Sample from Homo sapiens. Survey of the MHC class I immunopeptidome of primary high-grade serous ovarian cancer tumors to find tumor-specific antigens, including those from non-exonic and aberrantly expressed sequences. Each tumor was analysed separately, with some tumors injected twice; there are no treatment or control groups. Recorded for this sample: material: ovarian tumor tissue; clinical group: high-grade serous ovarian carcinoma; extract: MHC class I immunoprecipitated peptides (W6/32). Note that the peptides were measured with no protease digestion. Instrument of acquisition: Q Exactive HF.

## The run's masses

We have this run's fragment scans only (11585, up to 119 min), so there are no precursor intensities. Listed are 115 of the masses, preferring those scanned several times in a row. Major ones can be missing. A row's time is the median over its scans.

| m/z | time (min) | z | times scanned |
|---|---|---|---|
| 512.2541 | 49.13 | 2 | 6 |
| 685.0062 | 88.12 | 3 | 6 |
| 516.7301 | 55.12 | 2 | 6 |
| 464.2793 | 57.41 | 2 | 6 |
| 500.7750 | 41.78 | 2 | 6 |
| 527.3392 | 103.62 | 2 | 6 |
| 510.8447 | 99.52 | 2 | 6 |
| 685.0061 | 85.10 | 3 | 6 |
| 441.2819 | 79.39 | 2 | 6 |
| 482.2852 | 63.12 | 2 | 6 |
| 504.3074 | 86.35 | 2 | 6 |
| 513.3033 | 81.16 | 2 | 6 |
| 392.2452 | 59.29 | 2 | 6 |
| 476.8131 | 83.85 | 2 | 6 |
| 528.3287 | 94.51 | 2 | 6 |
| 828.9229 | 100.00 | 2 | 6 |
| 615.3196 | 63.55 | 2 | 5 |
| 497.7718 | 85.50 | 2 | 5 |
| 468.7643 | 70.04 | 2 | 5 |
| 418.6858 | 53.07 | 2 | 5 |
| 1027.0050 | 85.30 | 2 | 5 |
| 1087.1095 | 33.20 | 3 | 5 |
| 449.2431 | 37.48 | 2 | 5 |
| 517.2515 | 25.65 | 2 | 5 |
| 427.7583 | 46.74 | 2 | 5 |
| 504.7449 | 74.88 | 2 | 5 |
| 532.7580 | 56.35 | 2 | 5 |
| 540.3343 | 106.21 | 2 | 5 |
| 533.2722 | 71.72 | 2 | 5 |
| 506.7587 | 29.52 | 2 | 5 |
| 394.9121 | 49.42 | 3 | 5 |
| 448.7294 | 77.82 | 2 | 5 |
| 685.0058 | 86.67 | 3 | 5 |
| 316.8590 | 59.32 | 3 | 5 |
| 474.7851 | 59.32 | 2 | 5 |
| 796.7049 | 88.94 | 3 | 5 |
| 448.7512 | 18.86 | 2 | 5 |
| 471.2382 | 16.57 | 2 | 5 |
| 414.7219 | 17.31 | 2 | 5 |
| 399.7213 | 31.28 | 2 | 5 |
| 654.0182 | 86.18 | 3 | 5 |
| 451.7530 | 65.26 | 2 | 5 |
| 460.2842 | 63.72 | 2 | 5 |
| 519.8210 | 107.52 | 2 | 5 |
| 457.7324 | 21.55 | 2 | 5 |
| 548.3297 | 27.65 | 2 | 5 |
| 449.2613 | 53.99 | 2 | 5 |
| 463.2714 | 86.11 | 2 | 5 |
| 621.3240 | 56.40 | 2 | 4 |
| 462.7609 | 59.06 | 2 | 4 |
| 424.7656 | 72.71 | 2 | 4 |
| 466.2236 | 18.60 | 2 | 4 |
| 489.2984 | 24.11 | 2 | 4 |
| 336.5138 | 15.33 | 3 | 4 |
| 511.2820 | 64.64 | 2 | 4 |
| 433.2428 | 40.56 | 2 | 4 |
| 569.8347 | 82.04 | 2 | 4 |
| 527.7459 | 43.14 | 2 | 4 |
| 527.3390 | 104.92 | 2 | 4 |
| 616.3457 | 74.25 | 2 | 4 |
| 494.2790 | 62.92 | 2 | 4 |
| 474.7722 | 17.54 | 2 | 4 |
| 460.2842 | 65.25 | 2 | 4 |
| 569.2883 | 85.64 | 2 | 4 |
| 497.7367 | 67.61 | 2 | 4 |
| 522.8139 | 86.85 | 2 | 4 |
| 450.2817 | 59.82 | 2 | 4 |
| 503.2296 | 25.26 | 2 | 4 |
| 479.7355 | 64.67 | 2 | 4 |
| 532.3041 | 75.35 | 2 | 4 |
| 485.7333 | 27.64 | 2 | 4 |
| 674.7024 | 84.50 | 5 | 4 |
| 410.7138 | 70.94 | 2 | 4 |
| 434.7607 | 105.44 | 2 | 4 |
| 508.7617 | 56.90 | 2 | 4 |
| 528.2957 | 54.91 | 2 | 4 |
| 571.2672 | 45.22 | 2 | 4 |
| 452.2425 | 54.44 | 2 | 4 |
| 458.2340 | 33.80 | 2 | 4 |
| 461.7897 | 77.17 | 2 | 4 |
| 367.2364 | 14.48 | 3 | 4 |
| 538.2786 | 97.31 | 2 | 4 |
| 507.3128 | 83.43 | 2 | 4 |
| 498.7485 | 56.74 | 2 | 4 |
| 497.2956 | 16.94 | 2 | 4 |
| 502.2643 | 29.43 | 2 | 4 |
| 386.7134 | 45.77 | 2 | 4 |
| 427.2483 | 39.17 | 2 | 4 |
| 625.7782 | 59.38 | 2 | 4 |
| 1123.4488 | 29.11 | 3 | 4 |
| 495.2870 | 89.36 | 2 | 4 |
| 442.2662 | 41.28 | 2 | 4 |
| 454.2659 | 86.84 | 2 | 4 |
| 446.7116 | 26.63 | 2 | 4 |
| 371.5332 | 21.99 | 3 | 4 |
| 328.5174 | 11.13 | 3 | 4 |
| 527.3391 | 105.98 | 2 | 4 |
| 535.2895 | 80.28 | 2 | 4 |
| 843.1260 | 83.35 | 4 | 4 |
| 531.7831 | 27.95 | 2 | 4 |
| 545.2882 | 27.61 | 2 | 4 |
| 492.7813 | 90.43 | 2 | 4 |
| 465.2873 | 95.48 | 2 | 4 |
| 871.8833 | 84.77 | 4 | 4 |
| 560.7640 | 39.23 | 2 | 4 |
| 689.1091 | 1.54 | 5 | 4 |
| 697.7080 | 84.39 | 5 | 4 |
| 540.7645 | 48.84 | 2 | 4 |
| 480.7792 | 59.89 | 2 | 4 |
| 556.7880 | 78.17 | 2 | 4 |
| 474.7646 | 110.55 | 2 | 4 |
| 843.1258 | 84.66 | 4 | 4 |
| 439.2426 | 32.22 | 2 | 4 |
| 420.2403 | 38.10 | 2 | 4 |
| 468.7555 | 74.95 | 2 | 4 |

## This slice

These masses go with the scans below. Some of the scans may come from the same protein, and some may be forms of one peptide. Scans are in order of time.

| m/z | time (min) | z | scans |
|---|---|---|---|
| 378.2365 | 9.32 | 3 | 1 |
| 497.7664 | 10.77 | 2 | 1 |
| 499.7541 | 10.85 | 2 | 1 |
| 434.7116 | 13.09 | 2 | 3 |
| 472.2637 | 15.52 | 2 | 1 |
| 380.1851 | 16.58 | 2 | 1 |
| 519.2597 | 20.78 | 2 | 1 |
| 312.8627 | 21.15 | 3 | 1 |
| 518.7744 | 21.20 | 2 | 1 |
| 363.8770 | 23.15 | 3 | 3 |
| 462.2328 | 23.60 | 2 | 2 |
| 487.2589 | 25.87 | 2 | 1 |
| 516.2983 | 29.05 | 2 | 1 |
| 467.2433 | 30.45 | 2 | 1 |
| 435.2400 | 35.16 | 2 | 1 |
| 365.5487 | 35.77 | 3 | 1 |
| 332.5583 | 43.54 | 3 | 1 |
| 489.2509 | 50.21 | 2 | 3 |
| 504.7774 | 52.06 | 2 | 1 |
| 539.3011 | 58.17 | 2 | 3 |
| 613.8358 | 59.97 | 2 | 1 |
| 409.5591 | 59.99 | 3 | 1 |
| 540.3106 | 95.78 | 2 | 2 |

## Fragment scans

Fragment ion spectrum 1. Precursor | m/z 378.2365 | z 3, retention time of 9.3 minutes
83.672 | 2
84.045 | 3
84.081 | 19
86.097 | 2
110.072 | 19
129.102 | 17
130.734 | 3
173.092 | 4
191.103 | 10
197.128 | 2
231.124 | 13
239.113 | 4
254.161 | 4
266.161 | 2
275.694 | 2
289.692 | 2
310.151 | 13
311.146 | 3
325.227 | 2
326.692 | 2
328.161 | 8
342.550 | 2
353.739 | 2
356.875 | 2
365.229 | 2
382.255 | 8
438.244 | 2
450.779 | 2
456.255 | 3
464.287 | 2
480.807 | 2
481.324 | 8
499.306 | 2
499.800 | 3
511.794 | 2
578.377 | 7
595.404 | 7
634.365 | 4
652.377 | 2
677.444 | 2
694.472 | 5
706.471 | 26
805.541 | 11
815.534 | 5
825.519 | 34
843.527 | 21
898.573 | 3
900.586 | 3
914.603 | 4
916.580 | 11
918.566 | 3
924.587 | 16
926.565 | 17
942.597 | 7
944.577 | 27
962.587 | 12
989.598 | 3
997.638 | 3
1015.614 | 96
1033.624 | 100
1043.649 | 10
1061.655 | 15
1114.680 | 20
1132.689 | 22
Matched peaks: 84.081 (imm K-NH3); 110.072 (imm H); 173.092 (y2-H2O); 191.103 (y2); 197.128 (b2); 239.113 (internal HT); 254.161 (internal PR); 266.161 (internal KH); 289.692 (b5++); 310.151 (y3-H2O); 326.692 (y6++); 328.161 (y3); 365.229 (internal VKH); 382.255 (internal PRK); 438.244 (y4-H2O); 456.255 (y4); 481.324 (b4); 578.377 (b5); 634.365 (y6-H2O); 652.377 (y6); 677.444 (b6); 706.471 (internal PRKPVK); 805.541 (b7); 914.603 (a8); 918.566 (y8-H2O); 924.587 (b8-H2O); 942.597 (b8); 1015.614 (y9-H2O); 1033.624 (y9); 1043.649 (b9); 1132.689 (precursor)
Suggested sequence: VPRKPVKHTA
Probability: 99%
Source protein: Filamin-A (FLNA, P21333)

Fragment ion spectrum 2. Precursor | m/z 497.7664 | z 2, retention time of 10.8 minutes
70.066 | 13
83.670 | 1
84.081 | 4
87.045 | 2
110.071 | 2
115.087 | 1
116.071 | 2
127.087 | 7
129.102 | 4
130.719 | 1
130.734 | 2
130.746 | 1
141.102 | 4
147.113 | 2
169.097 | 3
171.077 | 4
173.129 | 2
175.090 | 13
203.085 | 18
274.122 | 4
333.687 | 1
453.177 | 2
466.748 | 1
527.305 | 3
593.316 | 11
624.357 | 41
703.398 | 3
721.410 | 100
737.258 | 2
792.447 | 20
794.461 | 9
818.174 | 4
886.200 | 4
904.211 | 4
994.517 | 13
Matched peaks: 70.066 (imm P); 84.081 (imm K-NH3); 110.071 (imm H); 129.102 (y1-H2O); 141.102 (internal AP-CO); 147.113 (y1); 169.097 (internal AP); 175.090 (a2); 203.085 (b2); 274.122 (b3); 527.305 (y4); 624.357 (y5); 703.398 (y6-H2O); 721.410 (y6); 792.447 (y7)
Suggested sequence: AMAPPSHRK
Probability: 99%
Source protein: Proline-, glutamic acid- and leucine-rich protein 1 (PELP1, Q8IZL8)

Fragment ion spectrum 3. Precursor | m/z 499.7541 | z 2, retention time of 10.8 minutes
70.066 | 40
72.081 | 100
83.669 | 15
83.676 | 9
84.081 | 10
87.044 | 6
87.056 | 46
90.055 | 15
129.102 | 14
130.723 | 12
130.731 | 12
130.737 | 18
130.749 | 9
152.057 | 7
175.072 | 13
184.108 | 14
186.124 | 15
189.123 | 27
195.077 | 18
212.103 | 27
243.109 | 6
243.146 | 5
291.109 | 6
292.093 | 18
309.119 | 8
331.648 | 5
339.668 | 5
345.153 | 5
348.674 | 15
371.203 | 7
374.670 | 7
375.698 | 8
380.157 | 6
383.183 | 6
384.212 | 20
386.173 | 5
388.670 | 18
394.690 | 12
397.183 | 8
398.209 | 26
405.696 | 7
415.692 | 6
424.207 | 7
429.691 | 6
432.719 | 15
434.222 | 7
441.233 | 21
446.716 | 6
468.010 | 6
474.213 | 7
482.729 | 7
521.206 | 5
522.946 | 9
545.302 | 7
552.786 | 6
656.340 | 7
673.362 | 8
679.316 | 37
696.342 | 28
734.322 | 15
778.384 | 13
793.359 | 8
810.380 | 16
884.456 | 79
Matched peaks: 70.066 (imm P); 72.081 (imm V); 84.081 (imm K-NH3); 87.056 (a1); 90.055 (y1); 184.108 (a2); 189.123 (y2); 195.077 (b2-NH3); 212.103 (b2); 243.109 (internal NQ); 243.146 (internal NK); 309.119 (b3-NH3); 339.668 (b6-H2O++); 348.674 (b6++); 371.203 (internal QNK); 397.183 (b7-NH3++); 405.696 (b7++); 434.222 (y8-NH3++); 446.716 (b8-NH3++); 545.302 (y5); 656.340 (y6-NH3); 673.362 (y6); 679.316 (b6-NH3); 696.342 (b6); 793.359 (b7-NH3); 810.380 (b7); 884.456 (y8)
Suggested sequence: NPNQNKNVA
Probability: 98%
Source protein: ELAV-like protein 1 (ELAVL1, Q15717)

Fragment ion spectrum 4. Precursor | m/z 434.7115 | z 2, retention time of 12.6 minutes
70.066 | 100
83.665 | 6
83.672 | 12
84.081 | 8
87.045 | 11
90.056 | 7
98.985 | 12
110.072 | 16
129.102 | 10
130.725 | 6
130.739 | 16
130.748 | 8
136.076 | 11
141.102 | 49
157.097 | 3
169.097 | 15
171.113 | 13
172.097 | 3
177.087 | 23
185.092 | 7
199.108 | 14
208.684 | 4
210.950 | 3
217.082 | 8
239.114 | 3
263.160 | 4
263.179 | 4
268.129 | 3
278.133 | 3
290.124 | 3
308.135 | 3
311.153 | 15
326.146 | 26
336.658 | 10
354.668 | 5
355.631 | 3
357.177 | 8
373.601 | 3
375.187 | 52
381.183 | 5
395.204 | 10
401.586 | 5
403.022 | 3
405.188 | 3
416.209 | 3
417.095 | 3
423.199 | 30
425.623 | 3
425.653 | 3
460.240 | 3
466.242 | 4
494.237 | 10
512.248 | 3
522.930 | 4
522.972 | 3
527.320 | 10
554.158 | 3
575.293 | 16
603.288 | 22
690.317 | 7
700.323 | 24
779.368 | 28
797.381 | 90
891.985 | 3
Matched peaks: 70.066 (imm P); 90.056 (y1); 110.072 (imm H); 141.102 (a2); 157.097 (internal PS-CO); 169.097 (b2); 171.113 (internal PT-CO); 177.087 (y2); 185.092 (internal PS); 199.108 (internal PT); 239.114 (internal TH); 278.133 (y3); 308.135 (internal STH-H2O); 326.146 (internal STH); 357.177 (b4); 375.187 (y4); 381.183 (b8-H2O++); 423.199 (internal PSTH); 466.242 (a5); 494.237 (b5); 512.248 (y5); 700.323 (y7); 779.368 (b8); 797.381 (y8)
Suggested sequence: APSTHPTSA
Probability: 99%
Source protein: Agrin (AGRN, O00468)

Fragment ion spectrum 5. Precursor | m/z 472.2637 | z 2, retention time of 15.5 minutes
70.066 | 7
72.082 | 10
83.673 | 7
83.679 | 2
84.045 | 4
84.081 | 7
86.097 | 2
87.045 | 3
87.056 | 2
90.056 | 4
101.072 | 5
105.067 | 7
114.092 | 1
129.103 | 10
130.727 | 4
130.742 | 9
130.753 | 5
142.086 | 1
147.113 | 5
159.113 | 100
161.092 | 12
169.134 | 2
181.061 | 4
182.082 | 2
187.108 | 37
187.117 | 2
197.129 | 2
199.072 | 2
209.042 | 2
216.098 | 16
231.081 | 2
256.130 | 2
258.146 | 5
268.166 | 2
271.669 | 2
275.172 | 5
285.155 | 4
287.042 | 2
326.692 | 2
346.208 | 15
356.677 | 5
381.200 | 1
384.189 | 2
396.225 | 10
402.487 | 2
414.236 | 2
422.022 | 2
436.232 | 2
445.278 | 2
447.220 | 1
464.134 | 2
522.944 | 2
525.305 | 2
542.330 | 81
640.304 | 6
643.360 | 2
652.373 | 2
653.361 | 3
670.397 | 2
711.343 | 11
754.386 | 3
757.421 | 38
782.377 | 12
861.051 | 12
Matched peaks: 70.066 (imm P); 72.082 (imm V); 84.045 (imm Q-NH3); 84.081 (imm K-NH3); 101.072 (imm Q); 129.103 (y1-H2O); 147.113 (y1); 159.113 (a2); 169.134 (internal PV-CO); 187.108 (b2); 197.129 (internal PV); 216.098 (internal SQ); 256.130 (b3-H2O); 258.146 (y2-NH3); 268.166 (internal PVA); 271.669 (y5++); 275.172 (y2); 346.208 (y3); 384.189 (b4-H2O); 396.225 (internal QPVA); 445.278 (y4); 525.305 (y5-NH3); 542.330 (y5); 653.361 (y6-NH3); 757.421 (y7)
Suggested sequence: SVSQPVAQK
Probability: 99%
Source protein: Probable JmjC domain-containing histone demethylation protein 2C (JMJD1C, Q15652)

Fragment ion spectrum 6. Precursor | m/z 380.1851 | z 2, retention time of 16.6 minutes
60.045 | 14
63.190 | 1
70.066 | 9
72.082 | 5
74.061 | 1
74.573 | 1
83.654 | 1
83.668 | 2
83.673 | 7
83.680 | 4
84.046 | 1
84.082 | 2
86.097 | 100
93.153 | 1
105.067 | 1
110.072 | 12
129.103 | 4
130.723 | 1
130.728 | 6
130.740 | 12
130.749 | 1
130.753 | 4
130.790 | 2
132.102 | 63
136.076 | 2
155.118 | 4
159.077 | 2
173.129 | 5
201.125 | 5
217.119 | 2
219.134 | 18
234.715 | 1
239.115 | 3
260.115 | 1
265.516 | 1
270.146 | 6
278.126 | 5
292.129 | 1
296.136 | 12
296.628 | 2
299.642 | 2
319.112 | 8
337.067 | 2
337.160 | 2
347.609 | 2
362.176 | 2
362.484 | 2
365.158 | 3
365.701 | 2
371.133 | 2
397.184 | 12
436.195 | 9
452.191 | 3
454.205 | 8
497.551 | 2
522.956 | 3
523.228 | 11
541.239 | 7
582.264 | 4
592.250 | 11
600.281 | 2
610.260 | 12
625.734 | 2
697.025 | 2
Matched peaks: 60.045 (imm S); 74.061 (imm T); 86.097 (imm L/I); 110.072 (imm H); 132.102 (y1); 159.077 (b2); 201.125 (y2-H2O); 219.134 (y2); 239.115 (internal HT); 278.126 (b3-H2O); 296.136 (b3); 397.184 (b4); 436.195 (b5-H2O); 454.205 (b5); 523.228 (b6-H2O); 541.239 (b6); 610.260 (b7-H2O)
Suggested sequence: ASHTGSSL
Probability: 90%
Source protein: Basic leucine zipper transcriptional factor ATF-like 2 (BATF2, Q8N1L9)

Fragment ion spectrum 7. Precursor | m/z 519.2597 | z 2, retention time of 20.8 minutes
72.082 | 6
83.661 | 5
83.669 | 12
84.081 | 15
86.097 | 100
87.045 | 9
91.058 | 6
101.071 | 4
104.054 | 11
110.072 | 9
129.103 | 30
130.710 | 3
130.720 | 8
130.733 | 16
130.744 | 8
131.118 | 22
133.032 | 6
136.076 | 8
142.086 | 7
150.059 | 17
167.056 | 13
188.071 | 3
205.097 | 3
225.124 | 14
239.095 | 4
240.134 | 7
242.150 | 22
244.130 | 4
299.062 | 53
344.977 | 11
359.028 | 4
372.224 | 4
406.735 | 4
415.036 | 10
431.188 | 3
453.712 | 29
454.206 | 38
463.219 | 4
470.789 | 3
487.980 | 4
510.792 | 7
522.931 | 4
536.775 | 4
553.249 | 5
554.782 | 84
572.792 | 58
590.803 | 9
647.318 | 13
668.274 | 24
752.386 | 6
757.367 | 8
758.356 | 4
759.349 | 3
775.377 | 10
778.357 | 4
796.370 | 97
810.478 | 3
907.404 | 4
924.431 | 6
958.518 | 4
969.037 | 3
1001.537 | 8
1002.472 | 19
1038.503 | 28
Matched peaks: 84.081 (imm K-NH3); 86.097 (imm L/I); 101.071 (imm Q); 104.054 (imm M); 150.059 (y1); 225.124 (b2-NH3); 242.150 (b2); 372.224 (internal KDK); 453.712 (y8-H2O++); 454.206 (y8-NH3++); 553.249 (y5); 668.274 (y6); 778.357 (y7-H2O); 796.370 (y7); 907.404 (y8-NH3); 924.431 (y8)
Suggested sequence: IQKDKSGMM
Probability: 99%
Source protein: Phosphatidylinositol 4-kinase alpha (PI4KA, P42356)

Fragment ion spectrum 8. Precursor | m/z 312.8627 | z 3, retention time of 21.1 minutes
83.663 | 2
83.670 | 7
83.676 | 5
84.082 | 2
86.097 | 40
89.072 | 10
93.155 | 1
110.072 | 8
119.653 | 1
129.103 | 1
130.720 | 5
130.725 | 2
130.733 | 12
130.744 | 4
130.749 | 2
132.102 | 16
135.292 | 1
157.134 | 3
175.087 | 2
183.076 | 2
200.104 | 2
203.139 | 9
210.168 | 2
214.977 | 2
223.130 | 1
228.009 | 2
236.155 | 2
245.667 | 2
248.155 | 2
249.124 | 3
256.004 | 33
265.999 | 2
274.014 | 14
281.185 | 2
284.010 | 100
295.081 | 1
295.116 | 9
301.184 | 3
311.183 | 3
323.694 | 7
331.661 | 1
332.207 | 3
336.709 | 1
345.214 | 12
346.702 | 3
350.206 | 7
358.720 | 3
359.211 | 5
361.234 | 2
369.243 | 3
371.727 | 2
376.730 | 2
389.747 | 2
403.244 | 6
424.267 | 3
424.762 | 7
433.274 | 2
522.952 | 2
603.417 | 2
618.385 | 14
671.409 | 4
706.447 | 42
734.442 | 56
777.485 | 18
Matched peaks: no ion series assigned
Suggested sequence: no reliable match

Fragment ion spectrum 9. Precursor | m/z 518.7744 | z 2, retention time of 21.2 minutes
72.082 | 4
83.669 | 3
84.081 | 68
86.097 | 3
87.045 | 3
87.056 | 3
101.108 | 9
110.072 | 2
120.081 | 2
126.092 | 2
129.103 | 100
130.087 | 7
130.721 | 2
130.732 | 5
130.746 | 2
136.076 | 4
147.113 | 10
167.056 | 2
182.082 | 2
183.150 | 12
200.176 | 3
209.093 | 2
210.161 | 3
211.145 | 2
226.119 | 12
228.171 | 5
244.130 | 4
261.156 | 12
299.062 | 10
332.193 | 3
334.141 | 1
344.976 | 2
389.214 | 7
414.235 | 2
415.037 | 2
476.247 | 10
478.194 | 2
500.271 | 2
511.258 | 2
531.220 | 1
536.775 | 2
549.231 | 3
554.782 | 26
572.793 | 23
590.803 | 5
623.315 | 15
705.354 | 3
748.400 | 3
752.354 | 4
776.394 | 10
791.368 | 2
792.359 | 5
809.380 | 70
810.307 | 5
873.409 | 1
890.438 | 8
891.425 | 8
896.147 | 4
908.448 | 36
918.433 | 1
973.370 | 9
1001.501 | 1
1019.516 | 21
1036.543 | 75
Matched peaks: 72.082 (imm V); 84.081 (imm K-NH3); 87.056 (imm N); 101.108 (a1); 120.081 (imm F); 129.103 (y1-H2O); 130.087 (y1-NH3); 147.113 (y1); 200.176 (a2); 210.161 (b2-H2O); 211.145 (b2-NH3); 228.171 (b2); 244.130 (y2-NH3); 261.156 (y2); 332.193 (y3); 334.141 (internal GEF); 389.214 (y4); 414.235 (b4); 476.247 (y5); 623.315 (y6); 705.354 (b7); 748.400 (a8); 752.354 (y7); 776.394 (b8); 791.368 (y8-H2O); 792.359 (y8-NH3); 809.380 (y8); 873.409 (b9-NH3); 890.438 (b9); 891.425 (y9-NH3); 908.448 (y9); 1036.543 (precursor)
Suggested sequence: KVGEFSGANK
Probability: 99%
Source protein: Thioredoxin (TXN, P10599)

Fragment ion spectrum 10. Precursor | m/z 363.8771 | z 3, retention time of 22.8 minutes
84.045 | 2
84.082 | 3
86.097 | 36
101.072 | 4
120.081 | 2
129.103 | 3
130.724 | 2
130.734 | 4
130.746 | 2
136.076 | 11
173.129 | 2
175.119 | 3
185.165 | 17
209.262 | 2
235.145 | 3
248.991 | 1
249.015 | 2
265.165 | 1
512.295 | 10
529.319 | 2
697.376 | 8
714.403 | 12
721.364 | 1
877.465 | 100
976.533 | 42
Matched peaks: 84.045 (imm Q-NH3); 86.097 (imm L/I); 101.072 (imm Q); 136.076 (imm Y); 175.119 (y1); 185.165 (a2); 265.165 (y4++); 512.295 (y4-NH3); 529.319 (y4); 697.376 (y6-NH3); 714.403 (y6); 877.465 (y7); 976.533 (y8)
Suggested sequence: IVYGQPRTR
Probability: 99%
Source protein: Serine palmitoyltransferase 2 (SPTLC2, O15270)

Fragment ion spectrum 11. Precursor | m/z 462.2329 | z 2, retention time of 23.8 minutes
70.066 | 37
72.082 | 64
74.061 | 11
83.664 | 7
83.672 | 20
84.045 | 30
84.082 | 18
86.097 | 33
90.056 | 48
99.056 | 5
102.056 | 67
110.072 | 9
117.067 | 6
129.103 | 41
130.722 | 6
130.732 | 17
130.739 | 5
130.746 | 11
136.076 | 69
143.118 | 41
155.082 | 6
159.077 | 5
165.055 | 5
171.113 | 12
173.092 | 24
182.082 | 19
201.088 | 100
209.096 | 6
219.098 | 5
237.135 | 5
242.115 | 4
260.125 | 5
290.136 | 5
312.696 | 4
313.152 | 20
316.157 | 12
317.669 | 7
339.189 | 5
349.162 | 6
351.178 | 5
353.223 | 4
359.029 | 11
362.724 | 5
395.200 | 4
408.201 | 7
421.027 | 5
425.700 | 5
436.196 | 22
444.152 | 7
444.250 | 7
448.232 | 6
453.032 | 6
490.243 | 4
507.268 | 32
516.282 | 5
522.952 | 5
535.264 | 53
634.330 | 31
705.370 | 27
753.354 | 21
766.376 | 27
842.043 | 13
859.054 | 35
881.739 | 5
Matched peaks: 70.066 (imm P); 72.082 (imm V); 84.045 (imm E-H2O); 90.056 (y1); 102.056 (imm E); 110.072 (imm H); 201.088 (y2-H2O); 219.098 (y2); 290.136 (y3); 317.669 (b6++); 349.162 (internal PNH); 351.178 (internal NHV); 408.201 (a4); 436.196 (b4); 448.232 (internal PNHV); 507.268 (a5); 535.264 (b5); 634.330 (b6); 705.370 (b7)
Suggested sequence: SPNHVVAEA
Probability: 99%
Source protein: Prolyl 4-hydroxylase subunit alpha-3 (P4HA3, Q7Z4N8)

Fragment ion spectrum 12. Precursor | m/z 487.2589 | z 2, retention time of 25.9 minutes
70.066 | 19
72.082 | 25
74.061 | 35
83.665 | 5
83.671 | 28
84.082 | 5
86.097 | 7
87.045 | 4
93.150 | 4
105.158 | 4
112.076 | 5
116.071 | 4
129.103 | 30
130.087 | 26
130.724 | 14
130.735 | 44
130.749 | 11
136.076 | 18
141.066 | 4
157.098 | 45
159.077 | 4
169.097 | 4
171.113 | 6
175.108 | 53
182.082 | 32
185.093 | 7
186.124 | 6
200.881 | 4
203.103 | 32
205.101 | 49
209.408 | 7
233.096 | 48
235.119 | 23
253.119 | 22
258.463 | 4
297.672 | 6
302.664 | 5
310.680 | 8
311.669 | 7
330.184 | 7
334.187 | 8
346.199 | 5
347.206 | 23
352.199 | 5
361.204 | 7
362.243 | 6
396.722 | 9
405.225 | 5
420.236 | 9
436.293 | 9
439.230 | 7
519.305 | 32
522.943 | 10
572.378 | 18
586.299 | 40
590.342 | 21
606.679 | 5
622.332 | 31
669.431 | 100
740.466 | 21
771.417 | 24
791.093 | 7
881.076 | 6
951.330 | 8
Matched peaks: 70.066 (imm P); 72.082 (imm V); 74.061 (a1); 84.082 (imm K-NH3); 136.076 (imm Y); 175.108 (a2); 182.082 (y1); 185.093 (b2-H2O); 203.103 (b2); 253.119 (y2); 302.664 (b6-H2O++); 311.669 (b6++); 334.187 (internal PHV); 352.199 (b7-H2O++); 361.204 (b7++); 396.722 (b8++); 405.225 (internal PHVA); 420.236 (internal GKPH); 586.299 (y5); 622.332 (b6); 771.417 (y7)
Suggested sequence: TTGKPHVAY
Probability: 99%
Source protein: Tyrosine--tRNA ligase, cytoplasmic (YARS1, P54577)

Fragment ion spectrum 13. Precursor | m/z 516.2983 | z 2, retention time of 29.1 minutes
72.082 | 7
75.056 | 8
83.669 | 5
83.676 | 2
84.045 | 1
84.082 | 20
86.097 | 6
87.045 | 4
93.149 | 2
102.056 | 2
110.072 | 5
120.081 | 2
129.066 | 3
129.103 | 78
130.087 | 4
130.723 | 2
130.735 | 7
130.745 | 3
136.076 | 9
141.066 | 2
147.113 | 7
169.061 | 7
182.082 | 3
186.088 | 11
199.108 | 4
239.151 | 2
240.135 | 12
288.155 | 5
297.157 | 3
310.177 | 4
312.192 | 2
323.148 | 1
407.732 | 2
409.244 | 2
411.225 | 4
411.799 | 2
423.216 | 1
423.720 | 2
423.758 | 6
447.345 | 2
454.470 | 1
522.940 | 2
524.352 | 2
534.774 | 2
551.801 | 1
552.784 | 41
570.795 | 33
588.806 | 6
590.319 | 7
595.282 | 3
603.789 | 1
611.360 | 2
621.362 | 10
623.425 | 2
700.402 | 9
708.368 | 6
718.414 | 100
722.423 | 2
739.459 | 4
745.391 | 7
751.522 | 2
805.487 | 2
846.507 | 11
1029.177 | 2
Matched peaks: 84.045 (imm Q-NH3); 84.082 (imm K-NH3); 86.097 (imm L/I); 129.103 (y1-H2O); 130.087 (y1-NH3); 136.076 (imm Y); 147.113 (y1); 169.061 (b2-NH3); 186.088 (b2); 297.157 (b3-NH3); 310.177 (y2); 312.192 (internal PLT); 409.244 (internal PPLT); 411.225 (y3); 423.758 (y7++); 700.402 (y6-H2O); 718.414 (y6); 722.423 (b7); 846.507 (y7)
Suggested sequence: GQKPPLTYK
Probability: 99%
Source protein: Cryptochrome-2 (CRY2, Q49AN0)

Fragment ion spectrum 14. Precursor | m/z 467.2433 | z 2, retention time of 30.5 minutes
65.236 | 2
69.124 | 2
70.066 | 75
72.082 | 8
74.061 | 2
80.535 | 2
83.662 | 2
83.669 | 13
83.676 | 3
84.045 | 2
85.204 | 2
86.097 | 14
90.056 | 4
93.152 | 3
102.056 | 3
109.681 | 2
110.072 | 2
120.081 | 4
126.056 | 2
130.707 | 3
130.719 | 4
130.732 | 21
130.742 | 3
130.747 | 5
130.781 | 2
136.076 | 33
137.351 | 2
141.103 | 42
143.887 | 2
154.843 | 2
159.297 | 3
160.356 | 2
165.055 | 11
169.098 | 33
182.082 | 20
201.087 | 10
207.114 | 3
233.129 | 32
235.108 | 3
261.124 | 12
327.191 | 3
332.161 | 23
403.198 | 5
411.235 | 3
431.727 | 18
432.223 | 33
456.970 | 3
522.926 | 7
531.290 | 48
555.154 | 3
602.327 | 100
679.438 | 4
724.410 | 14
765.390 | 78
Matched peaks: 70.066 (imm P); 72.082 (imm V); 84.045 (imm E-H2O); 90.056 (y1); 102.056 (imm E); 136.076 (imm Y); 141.103 (a2); 169.098 (b2); 201.087 (y2-H2O); 207.114 (internal YA-CO); 233.129 (internal PY-CO); 235.108 (internal YA); 261.124 (internal PY); 332.161 (b3); 403.198 (b4); 431.727 (y8++); 432.223 (y4); 531.290 (y5); 602.327 (y6); 765.390 (y7)
Suggested sequence: APYAVGREA
Probability: 95%
Source protein: Protein FAM156A/FAM156B (FAM156A, Q8NDB6)

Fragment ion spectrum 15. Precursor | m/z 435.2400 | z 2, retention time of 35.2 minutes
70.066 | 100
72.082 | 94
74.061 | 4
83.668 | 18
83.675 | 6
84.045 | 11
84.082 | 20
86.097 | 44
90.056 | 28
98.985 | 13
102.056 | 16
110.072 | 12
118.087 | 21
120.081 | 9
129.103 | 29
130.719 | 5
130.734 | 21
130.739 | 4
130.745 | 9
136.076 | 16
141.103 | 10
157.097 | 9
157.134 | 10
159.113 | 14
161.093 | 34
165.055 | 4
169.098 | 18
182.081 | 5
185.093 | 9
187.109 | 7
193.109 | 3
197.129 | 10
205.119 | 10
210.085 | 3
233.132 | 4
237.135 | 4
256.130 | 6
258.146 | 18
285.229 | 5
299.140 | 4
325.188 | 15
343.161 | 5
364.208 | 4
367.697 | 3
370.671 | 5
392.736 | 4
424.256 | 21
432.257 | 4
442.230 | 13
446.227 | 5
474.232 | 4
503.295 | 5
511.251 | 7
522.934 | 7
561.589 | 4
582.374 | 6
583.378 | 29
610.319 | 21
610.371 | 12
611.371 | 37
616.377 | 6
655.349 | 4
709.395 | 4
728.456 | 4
Matched peaks: 70.066 (imm P); 74.061 (a1); 84.082 (imm K-NH3); 90.056 (y1); 161.093 (y2); 258.146 (y3); 442.230 (y5); 709.395 (b7)
Suggested sequence: TPTKSPPAA
Probability: 45%
Competing matches: VSPASGLPAA 5%
Source protein: SMC5-SMC6 complex localization factor protein 2 (SLF2, Q8IX21), if the peptide is right

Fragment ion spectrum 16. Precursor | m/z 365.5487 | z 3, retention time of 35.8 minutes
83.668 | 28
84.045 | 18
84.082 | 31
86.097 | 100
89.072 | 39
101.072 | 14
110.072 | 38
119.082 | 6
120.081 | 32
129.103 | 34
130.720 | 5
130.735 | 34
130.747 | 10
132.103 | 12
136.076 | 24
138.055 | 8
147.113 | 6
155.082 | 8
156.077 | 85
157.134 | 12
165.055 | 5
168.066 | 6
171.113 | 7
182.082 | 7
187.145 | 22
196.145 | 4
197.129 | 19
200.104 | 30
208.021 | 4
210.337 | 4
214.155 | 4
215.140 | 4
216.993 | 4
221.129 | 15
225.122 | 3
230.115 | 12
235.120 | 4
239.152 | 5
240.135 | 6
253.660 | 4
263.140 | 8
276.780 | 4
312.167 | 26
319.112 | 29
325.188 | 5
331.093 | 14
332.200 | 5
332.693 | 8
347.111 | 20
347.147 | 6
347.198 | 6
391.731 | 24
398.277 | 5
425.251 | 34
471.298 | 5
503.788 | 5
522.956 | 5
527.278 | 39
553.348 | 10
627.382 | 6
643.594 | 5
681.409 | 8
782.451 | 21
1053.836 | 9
Matched peaks: 84.045 (imm Q-NH3); 84.082 (imm K-NH3); 86.097 (imm L/I); 101.072 (imm Q); 110.072 (imm H); 156.077 (y1); 200.104 (b2); 312.167 (y3); 332.693 (y6-NH3++); 391.731 (y7++); 398.277 (internal KIGV); 425.251 (y4); 471.298 (internal ITQK); 503.788 (y9-NH3++); 553.348 (y5); 681.409 (y6); 782.451 (y7)
Suggested sequence: AQITQKIGVH
Probability: 99%
Source protein: Ubiquitin-like protein ISG15 (ISG15, P05161)

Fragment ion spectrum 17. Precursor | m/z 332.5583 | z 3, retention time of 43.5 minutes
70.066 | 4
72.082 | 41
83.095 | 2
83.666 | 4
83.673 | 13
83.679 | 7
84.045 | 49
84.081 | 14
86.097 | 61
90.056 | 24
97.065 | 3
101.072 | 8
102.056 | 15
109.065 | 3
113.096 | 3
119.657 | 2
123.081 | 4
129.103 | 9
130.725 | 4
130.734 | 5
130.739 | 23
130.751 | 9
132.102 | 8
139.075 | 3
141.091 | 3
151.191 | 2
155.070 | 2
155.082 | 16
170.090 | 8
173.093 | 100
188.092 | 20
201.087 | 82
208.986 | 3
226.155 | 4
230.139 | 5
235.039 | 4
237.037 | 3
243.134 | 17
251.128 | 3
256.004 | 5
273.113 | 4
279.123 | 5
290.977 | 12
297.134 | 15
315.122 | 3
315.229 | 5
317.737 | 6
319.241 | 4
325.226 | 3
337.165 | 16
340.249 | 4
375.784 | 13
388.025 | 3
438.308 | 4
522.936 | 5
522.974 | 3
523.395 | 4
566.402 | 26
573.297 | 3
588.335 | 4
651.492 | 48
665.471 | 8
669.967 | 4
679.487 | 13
Matched peaks: 70.066 (imm P); 72.082 (imm V); 84.045 (imm Q-NH3); 84.081 (imm K-NH3); 86.097 (imm L/I); 90.056 (y1); 101.072 (imm Q); 201.087 (y2-NH3); 226.155 (b2); 325.226 (internal PKV); 340.249 (b6++); 438.308 (internal PKVI); 566.402 (b5); 651.492 (a6); 679.487 (b6)
Suggested sequence: KPKVIIVQA
Probability: 85%
Source protein: Caspase-4 (CASP4, P49662) (or a close relative)

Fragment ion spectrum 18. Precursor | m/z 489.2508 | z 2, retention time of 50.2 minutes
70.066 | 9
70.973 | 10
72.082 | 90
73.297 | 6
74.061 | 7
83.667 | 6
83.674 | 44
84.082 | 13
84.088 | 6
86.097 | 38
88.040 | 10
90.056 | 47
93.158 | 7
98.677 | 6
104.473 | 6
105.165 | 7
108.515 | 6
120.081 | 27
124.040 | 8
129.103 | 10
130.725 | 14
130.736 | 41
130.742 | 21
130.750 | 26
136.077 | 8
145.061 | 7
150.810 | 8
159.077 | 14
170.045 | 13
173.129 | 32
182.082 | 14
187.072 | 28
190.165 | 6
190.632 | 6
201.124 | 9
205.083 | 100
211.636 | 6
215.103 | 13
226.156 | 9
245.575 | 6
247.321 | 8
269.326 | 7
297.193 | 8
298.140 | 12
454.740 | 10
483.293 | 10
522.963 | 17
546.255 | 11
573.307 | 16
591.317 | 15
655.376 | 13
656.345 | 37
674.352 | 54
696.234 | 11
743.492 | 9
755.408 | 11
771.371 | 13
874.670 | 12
Matched peaks: 70.066 (imm P); 72.082 (imm V); 74.061 (imm T); 84.082 (imm K-NH3); 88.040 (imm D); 90.056 (y1); 120.081 (imm F); 173.129 (internal TV-CO); 187.072 (y2-H2O); 201.124 (internal TV); 205.083 (y2); 215.103 (internal VD); 226.156 (b2); 297.193 (b3); 298.140 (internal PAE); 546.255 (internal PAEFT); 573.307 (b5); 656.345 (b6-H2O); 674.352 (b6); 755.408 (b7-H2O)
Suggested sequence: KPAEFTVDA
Probability: 99%
Source protein: Filamin-A (FLNA, P21333)

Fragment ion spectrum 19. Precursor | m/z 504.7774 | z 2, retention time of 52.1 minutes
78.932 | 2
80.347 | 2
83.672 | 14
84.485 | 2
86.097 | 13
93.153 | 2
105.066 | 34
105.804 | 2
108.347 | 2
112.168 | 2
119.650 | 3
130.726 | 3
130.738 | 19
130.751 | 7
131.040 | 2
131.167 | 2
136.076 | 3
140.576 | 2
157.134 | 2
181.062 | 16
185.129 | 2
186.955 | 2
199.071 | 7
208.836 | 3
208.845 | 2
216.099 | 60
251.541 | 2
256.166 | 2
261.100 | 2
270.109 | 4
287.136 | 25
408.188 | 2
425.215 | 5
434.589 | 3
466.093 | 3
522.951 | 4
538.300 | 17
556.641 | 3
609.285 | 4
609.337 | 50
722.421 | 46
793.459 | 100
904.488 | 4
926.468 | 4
Matched peaks: 86.097 (imm L/I); 136.076 (imm Y); 157.134 (internal AL-CO); 185.129 (internal AL); 199.071 (b2-NH3); 216.099 (b2); 256.166 (internal ALA); 270.109 (b3-NH3); 287.136 (b3); 408.188 (y3-NH3); 425.215 (y3); 538.300 (y4); 609.337 (y5); 722.421 (y6); 793.459 (y7); 904.488 (y8-NH3)
Suggested sequence: SQALAIRSY
Probability: 99%
Source protein: Mitochondrial carrier homolog 1 (MTCH1, Q9NZJ7)

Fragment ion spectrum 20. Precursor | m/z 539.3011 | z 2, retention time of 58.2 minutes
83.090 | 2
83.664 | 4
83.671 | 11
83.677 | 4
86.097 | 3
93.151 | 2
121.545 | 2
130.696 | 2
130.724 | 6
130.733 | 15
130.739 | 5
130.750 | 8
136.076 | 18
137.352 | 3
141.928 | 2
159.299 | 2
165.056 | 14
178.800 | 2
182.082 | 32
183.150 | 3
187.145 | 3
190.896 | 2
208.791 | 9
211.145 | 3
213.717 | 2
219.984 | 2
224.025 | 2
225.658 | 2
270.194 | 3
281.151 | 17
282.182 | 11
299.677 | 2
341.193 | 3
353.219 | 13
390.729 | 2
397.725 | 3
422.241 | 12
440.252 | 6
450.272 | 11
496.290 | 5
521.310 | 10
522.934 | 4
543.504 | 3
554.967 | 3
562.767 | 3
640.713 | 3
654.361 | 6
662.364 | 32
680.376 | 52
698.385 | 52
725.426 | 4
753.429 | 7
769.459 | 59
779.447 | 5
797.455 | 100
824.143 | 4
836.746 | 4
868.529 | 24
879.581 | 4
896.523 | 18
Matched peaks: 86.097 (imm L/I); 136.076 (imm Y); 182.082 (y1); 183.150 (internal LP-CO); 211.145 (internal LP); 270.194 (b2); 281.151 (y2); 440.252 (b8-NH3++); 496.290 (b4); 680.376 (b6-H2O); 698.385 (b6); 769.459 (a7); 779.447 (b7-H2O); 797.455 (b7); 868.529 (a8); 896.523 (b8)
Suggested sequence: RLPETTVVY
Probability: 99%
Source protein: Uridine-cytidine kinase 1 (UCK1, Q9HA47)

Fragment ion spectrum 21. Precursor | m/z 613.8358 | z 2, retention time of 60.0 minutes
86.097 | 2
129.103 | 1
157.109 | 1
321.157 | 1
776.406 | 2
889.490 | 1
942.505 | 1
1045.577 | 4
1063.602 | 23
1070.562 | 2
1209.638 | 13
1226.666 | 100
Matched peaks: 86.097 (imm L/I); 321.157 (y2-NH3); 776.406 (b7); 889.490 (b8); 942.505 (y8); 1070.562 (y9); 1226.666 (precursor)
Suggested sequence: RQAGLSYIRY
Probability: 90%
Source protein: ATP synthase F(1) complex subunit epsilon, mitochondrial (ATP5F1E, P56381) (or a close relative)

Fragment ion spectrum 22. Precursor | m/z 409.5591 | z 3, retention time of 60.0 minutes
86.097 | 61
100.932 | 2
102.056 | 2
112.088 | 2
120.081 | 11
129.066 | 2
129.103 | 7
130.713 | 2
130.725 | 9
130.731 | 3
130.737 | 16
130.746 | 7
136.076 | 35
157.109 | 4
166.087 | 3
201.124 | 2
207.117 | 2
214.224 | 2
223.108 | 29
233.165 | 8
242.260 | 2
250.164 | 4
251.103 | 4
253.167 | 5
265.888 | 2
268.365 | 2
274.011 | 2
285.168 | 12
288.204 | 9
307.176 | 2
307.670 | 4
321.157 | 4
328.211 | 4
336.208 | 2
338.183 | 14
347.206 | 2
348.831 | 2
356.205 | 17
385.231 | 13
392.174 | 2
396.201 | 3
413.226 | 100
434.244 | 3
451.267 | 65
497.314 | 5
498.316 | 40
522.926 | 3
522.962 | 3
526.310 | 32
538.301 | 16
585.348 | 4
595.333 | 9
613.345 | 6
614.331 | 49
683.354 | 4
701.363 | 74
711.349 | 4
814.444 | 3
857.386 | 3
Matched peaks: 86.097 (imm L/I); 112.088 (imm R-NH3); 129.066 (internal AG); 136.076 (imm Y); 201.124 (internal LS); 207.117 (b4++); 223.108 (internal SY-CO); 251.103 (internal SY); 285.168 (b2); 307.176 (b6++); 307.670 (y4++); 321.157 (y2-NH3); 328.211 (a3); 338.183 (y2); 356.205 (b3); 385.231 (a4); 396.201 (b4-NH3); 413.226 (b4); 434.244 (y3-NH3); 451.267 (y3); 498.316 (a5); 526.310 (b5); 585.348 (a6); 595.333 (b6-H2O); 613.345 (b6); 614.331 (y4); 683.354 (y5-H2O); 701.363 (y5); 814.444 (y6)
Suggested sequence: RQAGLSYIRY
Probability: 99%
Source protein: ATP synthase F(1) complex subunit epsilon, mitochondrial (ATP5F1E, P56381) (or a close relative)

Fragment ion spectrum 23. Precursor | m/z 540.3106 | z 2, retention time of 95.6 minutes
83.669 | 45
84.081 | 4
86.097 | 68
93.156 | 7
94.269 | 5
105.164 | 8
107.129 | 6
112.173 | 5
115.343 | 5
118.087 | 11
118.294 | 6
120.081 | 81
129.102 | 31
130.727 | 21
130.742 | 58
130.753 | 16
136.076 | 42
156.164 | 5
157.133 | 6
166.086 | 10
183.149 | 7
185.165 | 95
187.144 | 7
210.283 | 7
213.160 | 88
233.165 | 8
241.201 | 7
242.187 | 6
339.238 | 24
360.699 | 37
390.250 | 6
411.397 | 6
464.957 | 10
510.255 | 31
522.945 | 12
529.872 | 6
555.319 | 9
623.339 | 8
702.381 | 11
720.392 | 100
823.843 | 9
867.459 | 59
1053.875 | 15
Matched peaks: 84.081 (imm K-NH3); 86.097 (imm L/I); 120.081 (imm F); 166.086 (y1); 185.165 (a2); 213.160 (b2); 242.187 (internal LK); 339.238 (internal PLK); 360.699 (y6++); 510.255 (y4); 623.339 (y5); 702.381 (y6-H2O); 720.392 (y6); 867.459 (y7)
Suggested sequence: VLFPLKSEF
Probability: 99%
Source protein: Tyrosine--tRNA ligase, cytoplasmic (YARS1, P54577)

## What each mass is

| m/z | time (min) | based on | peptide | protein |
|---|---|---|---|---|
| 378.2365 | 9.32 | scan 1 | VPRKPVKHTA | FLNA |
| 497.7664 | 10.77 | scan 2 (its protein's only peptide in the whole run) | AMAPPSHRK | PELP1 (rests on one peptide) |
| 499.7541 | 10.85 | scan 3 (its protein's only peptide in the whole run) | NPNQNKNVA | ELAVL1 (rests on one peptide) |
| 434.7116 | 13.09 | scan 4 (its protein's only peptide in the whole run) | APSTHPTSA | AGRN (rests on one peptide) |
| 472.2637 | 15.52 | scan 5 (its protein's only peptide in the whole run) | SVSQPVAQK | JMJD1C (rests on one peptide) |
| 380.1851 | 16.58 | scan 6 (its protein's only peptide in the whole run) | ASHTGSSL | BATF2 (rests on one peptide) |
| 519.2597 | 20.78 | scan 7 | IQKDKSGMM | PI4KA |
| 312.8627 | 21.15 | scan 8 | unknown | - |
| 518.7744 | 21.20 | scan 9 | KVGEFSGANK | TXN |
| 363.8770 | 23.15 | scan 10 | IVYGQPRTR | SPTLC2 |
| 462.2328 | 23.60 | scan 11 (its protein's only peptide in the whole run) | SPNHVVAEA | P4HA3 (rests on one peptide) |
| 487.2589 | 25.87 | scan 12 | TTGKPHVAY | YARS1 |
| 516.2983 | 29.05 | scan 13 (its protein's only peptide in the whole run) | GQKPPLTYK | CRY2 (rests on one peptide) |
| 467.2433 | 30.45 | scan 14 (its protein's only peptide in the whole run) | APYAVGREA | FAM156A (rests on one peptide) |
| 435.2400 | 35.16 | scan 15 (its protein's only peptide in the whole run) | TPTKSPPAA (only a guess) | SLF2, if the peptide is right (rests on one peptide) |
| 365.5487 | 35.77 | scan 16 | AQITQKIGVH | ISG15 |
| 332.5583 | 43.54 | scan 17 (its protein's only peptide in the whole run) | KPKVIIVQA | CASP4 (or a close relative) (rests on one peptide) |
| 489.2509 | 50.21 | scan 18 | KPAEFTVDA | FLNA |
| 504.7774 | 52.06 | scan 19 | SQALAIRSY | MTCH1 |
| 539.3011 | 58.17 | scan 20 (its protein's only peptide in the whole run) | RLPETTVVY | UCK1 (rests on one peptide) |
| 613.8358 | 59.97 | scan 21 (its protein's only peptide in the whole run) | RQAGLSYIRY | ATP5F1E (or a close relative) (rests on one peptide) |
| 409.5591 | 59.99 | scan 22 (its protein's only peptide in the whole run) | RQAGLSYIRY | ATP5F1E (or a close relative) (rests on one peptide) |
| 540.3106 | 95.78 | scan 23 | VLFPLKSEF | YARS1 |

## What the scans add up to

- Scans 1 and 18: 2 peptides of Filamin-A (FLNA, P21333). These scans cover residues 691-699 and 736-745 of its 2647 residues.
- Scans 12 and 23: 2 peptides of Tyrosine--tRNA ligase, cytoplasmic (YARS1, P54577). These scans cover residues 44-52 and 267-275 of its 528 residues.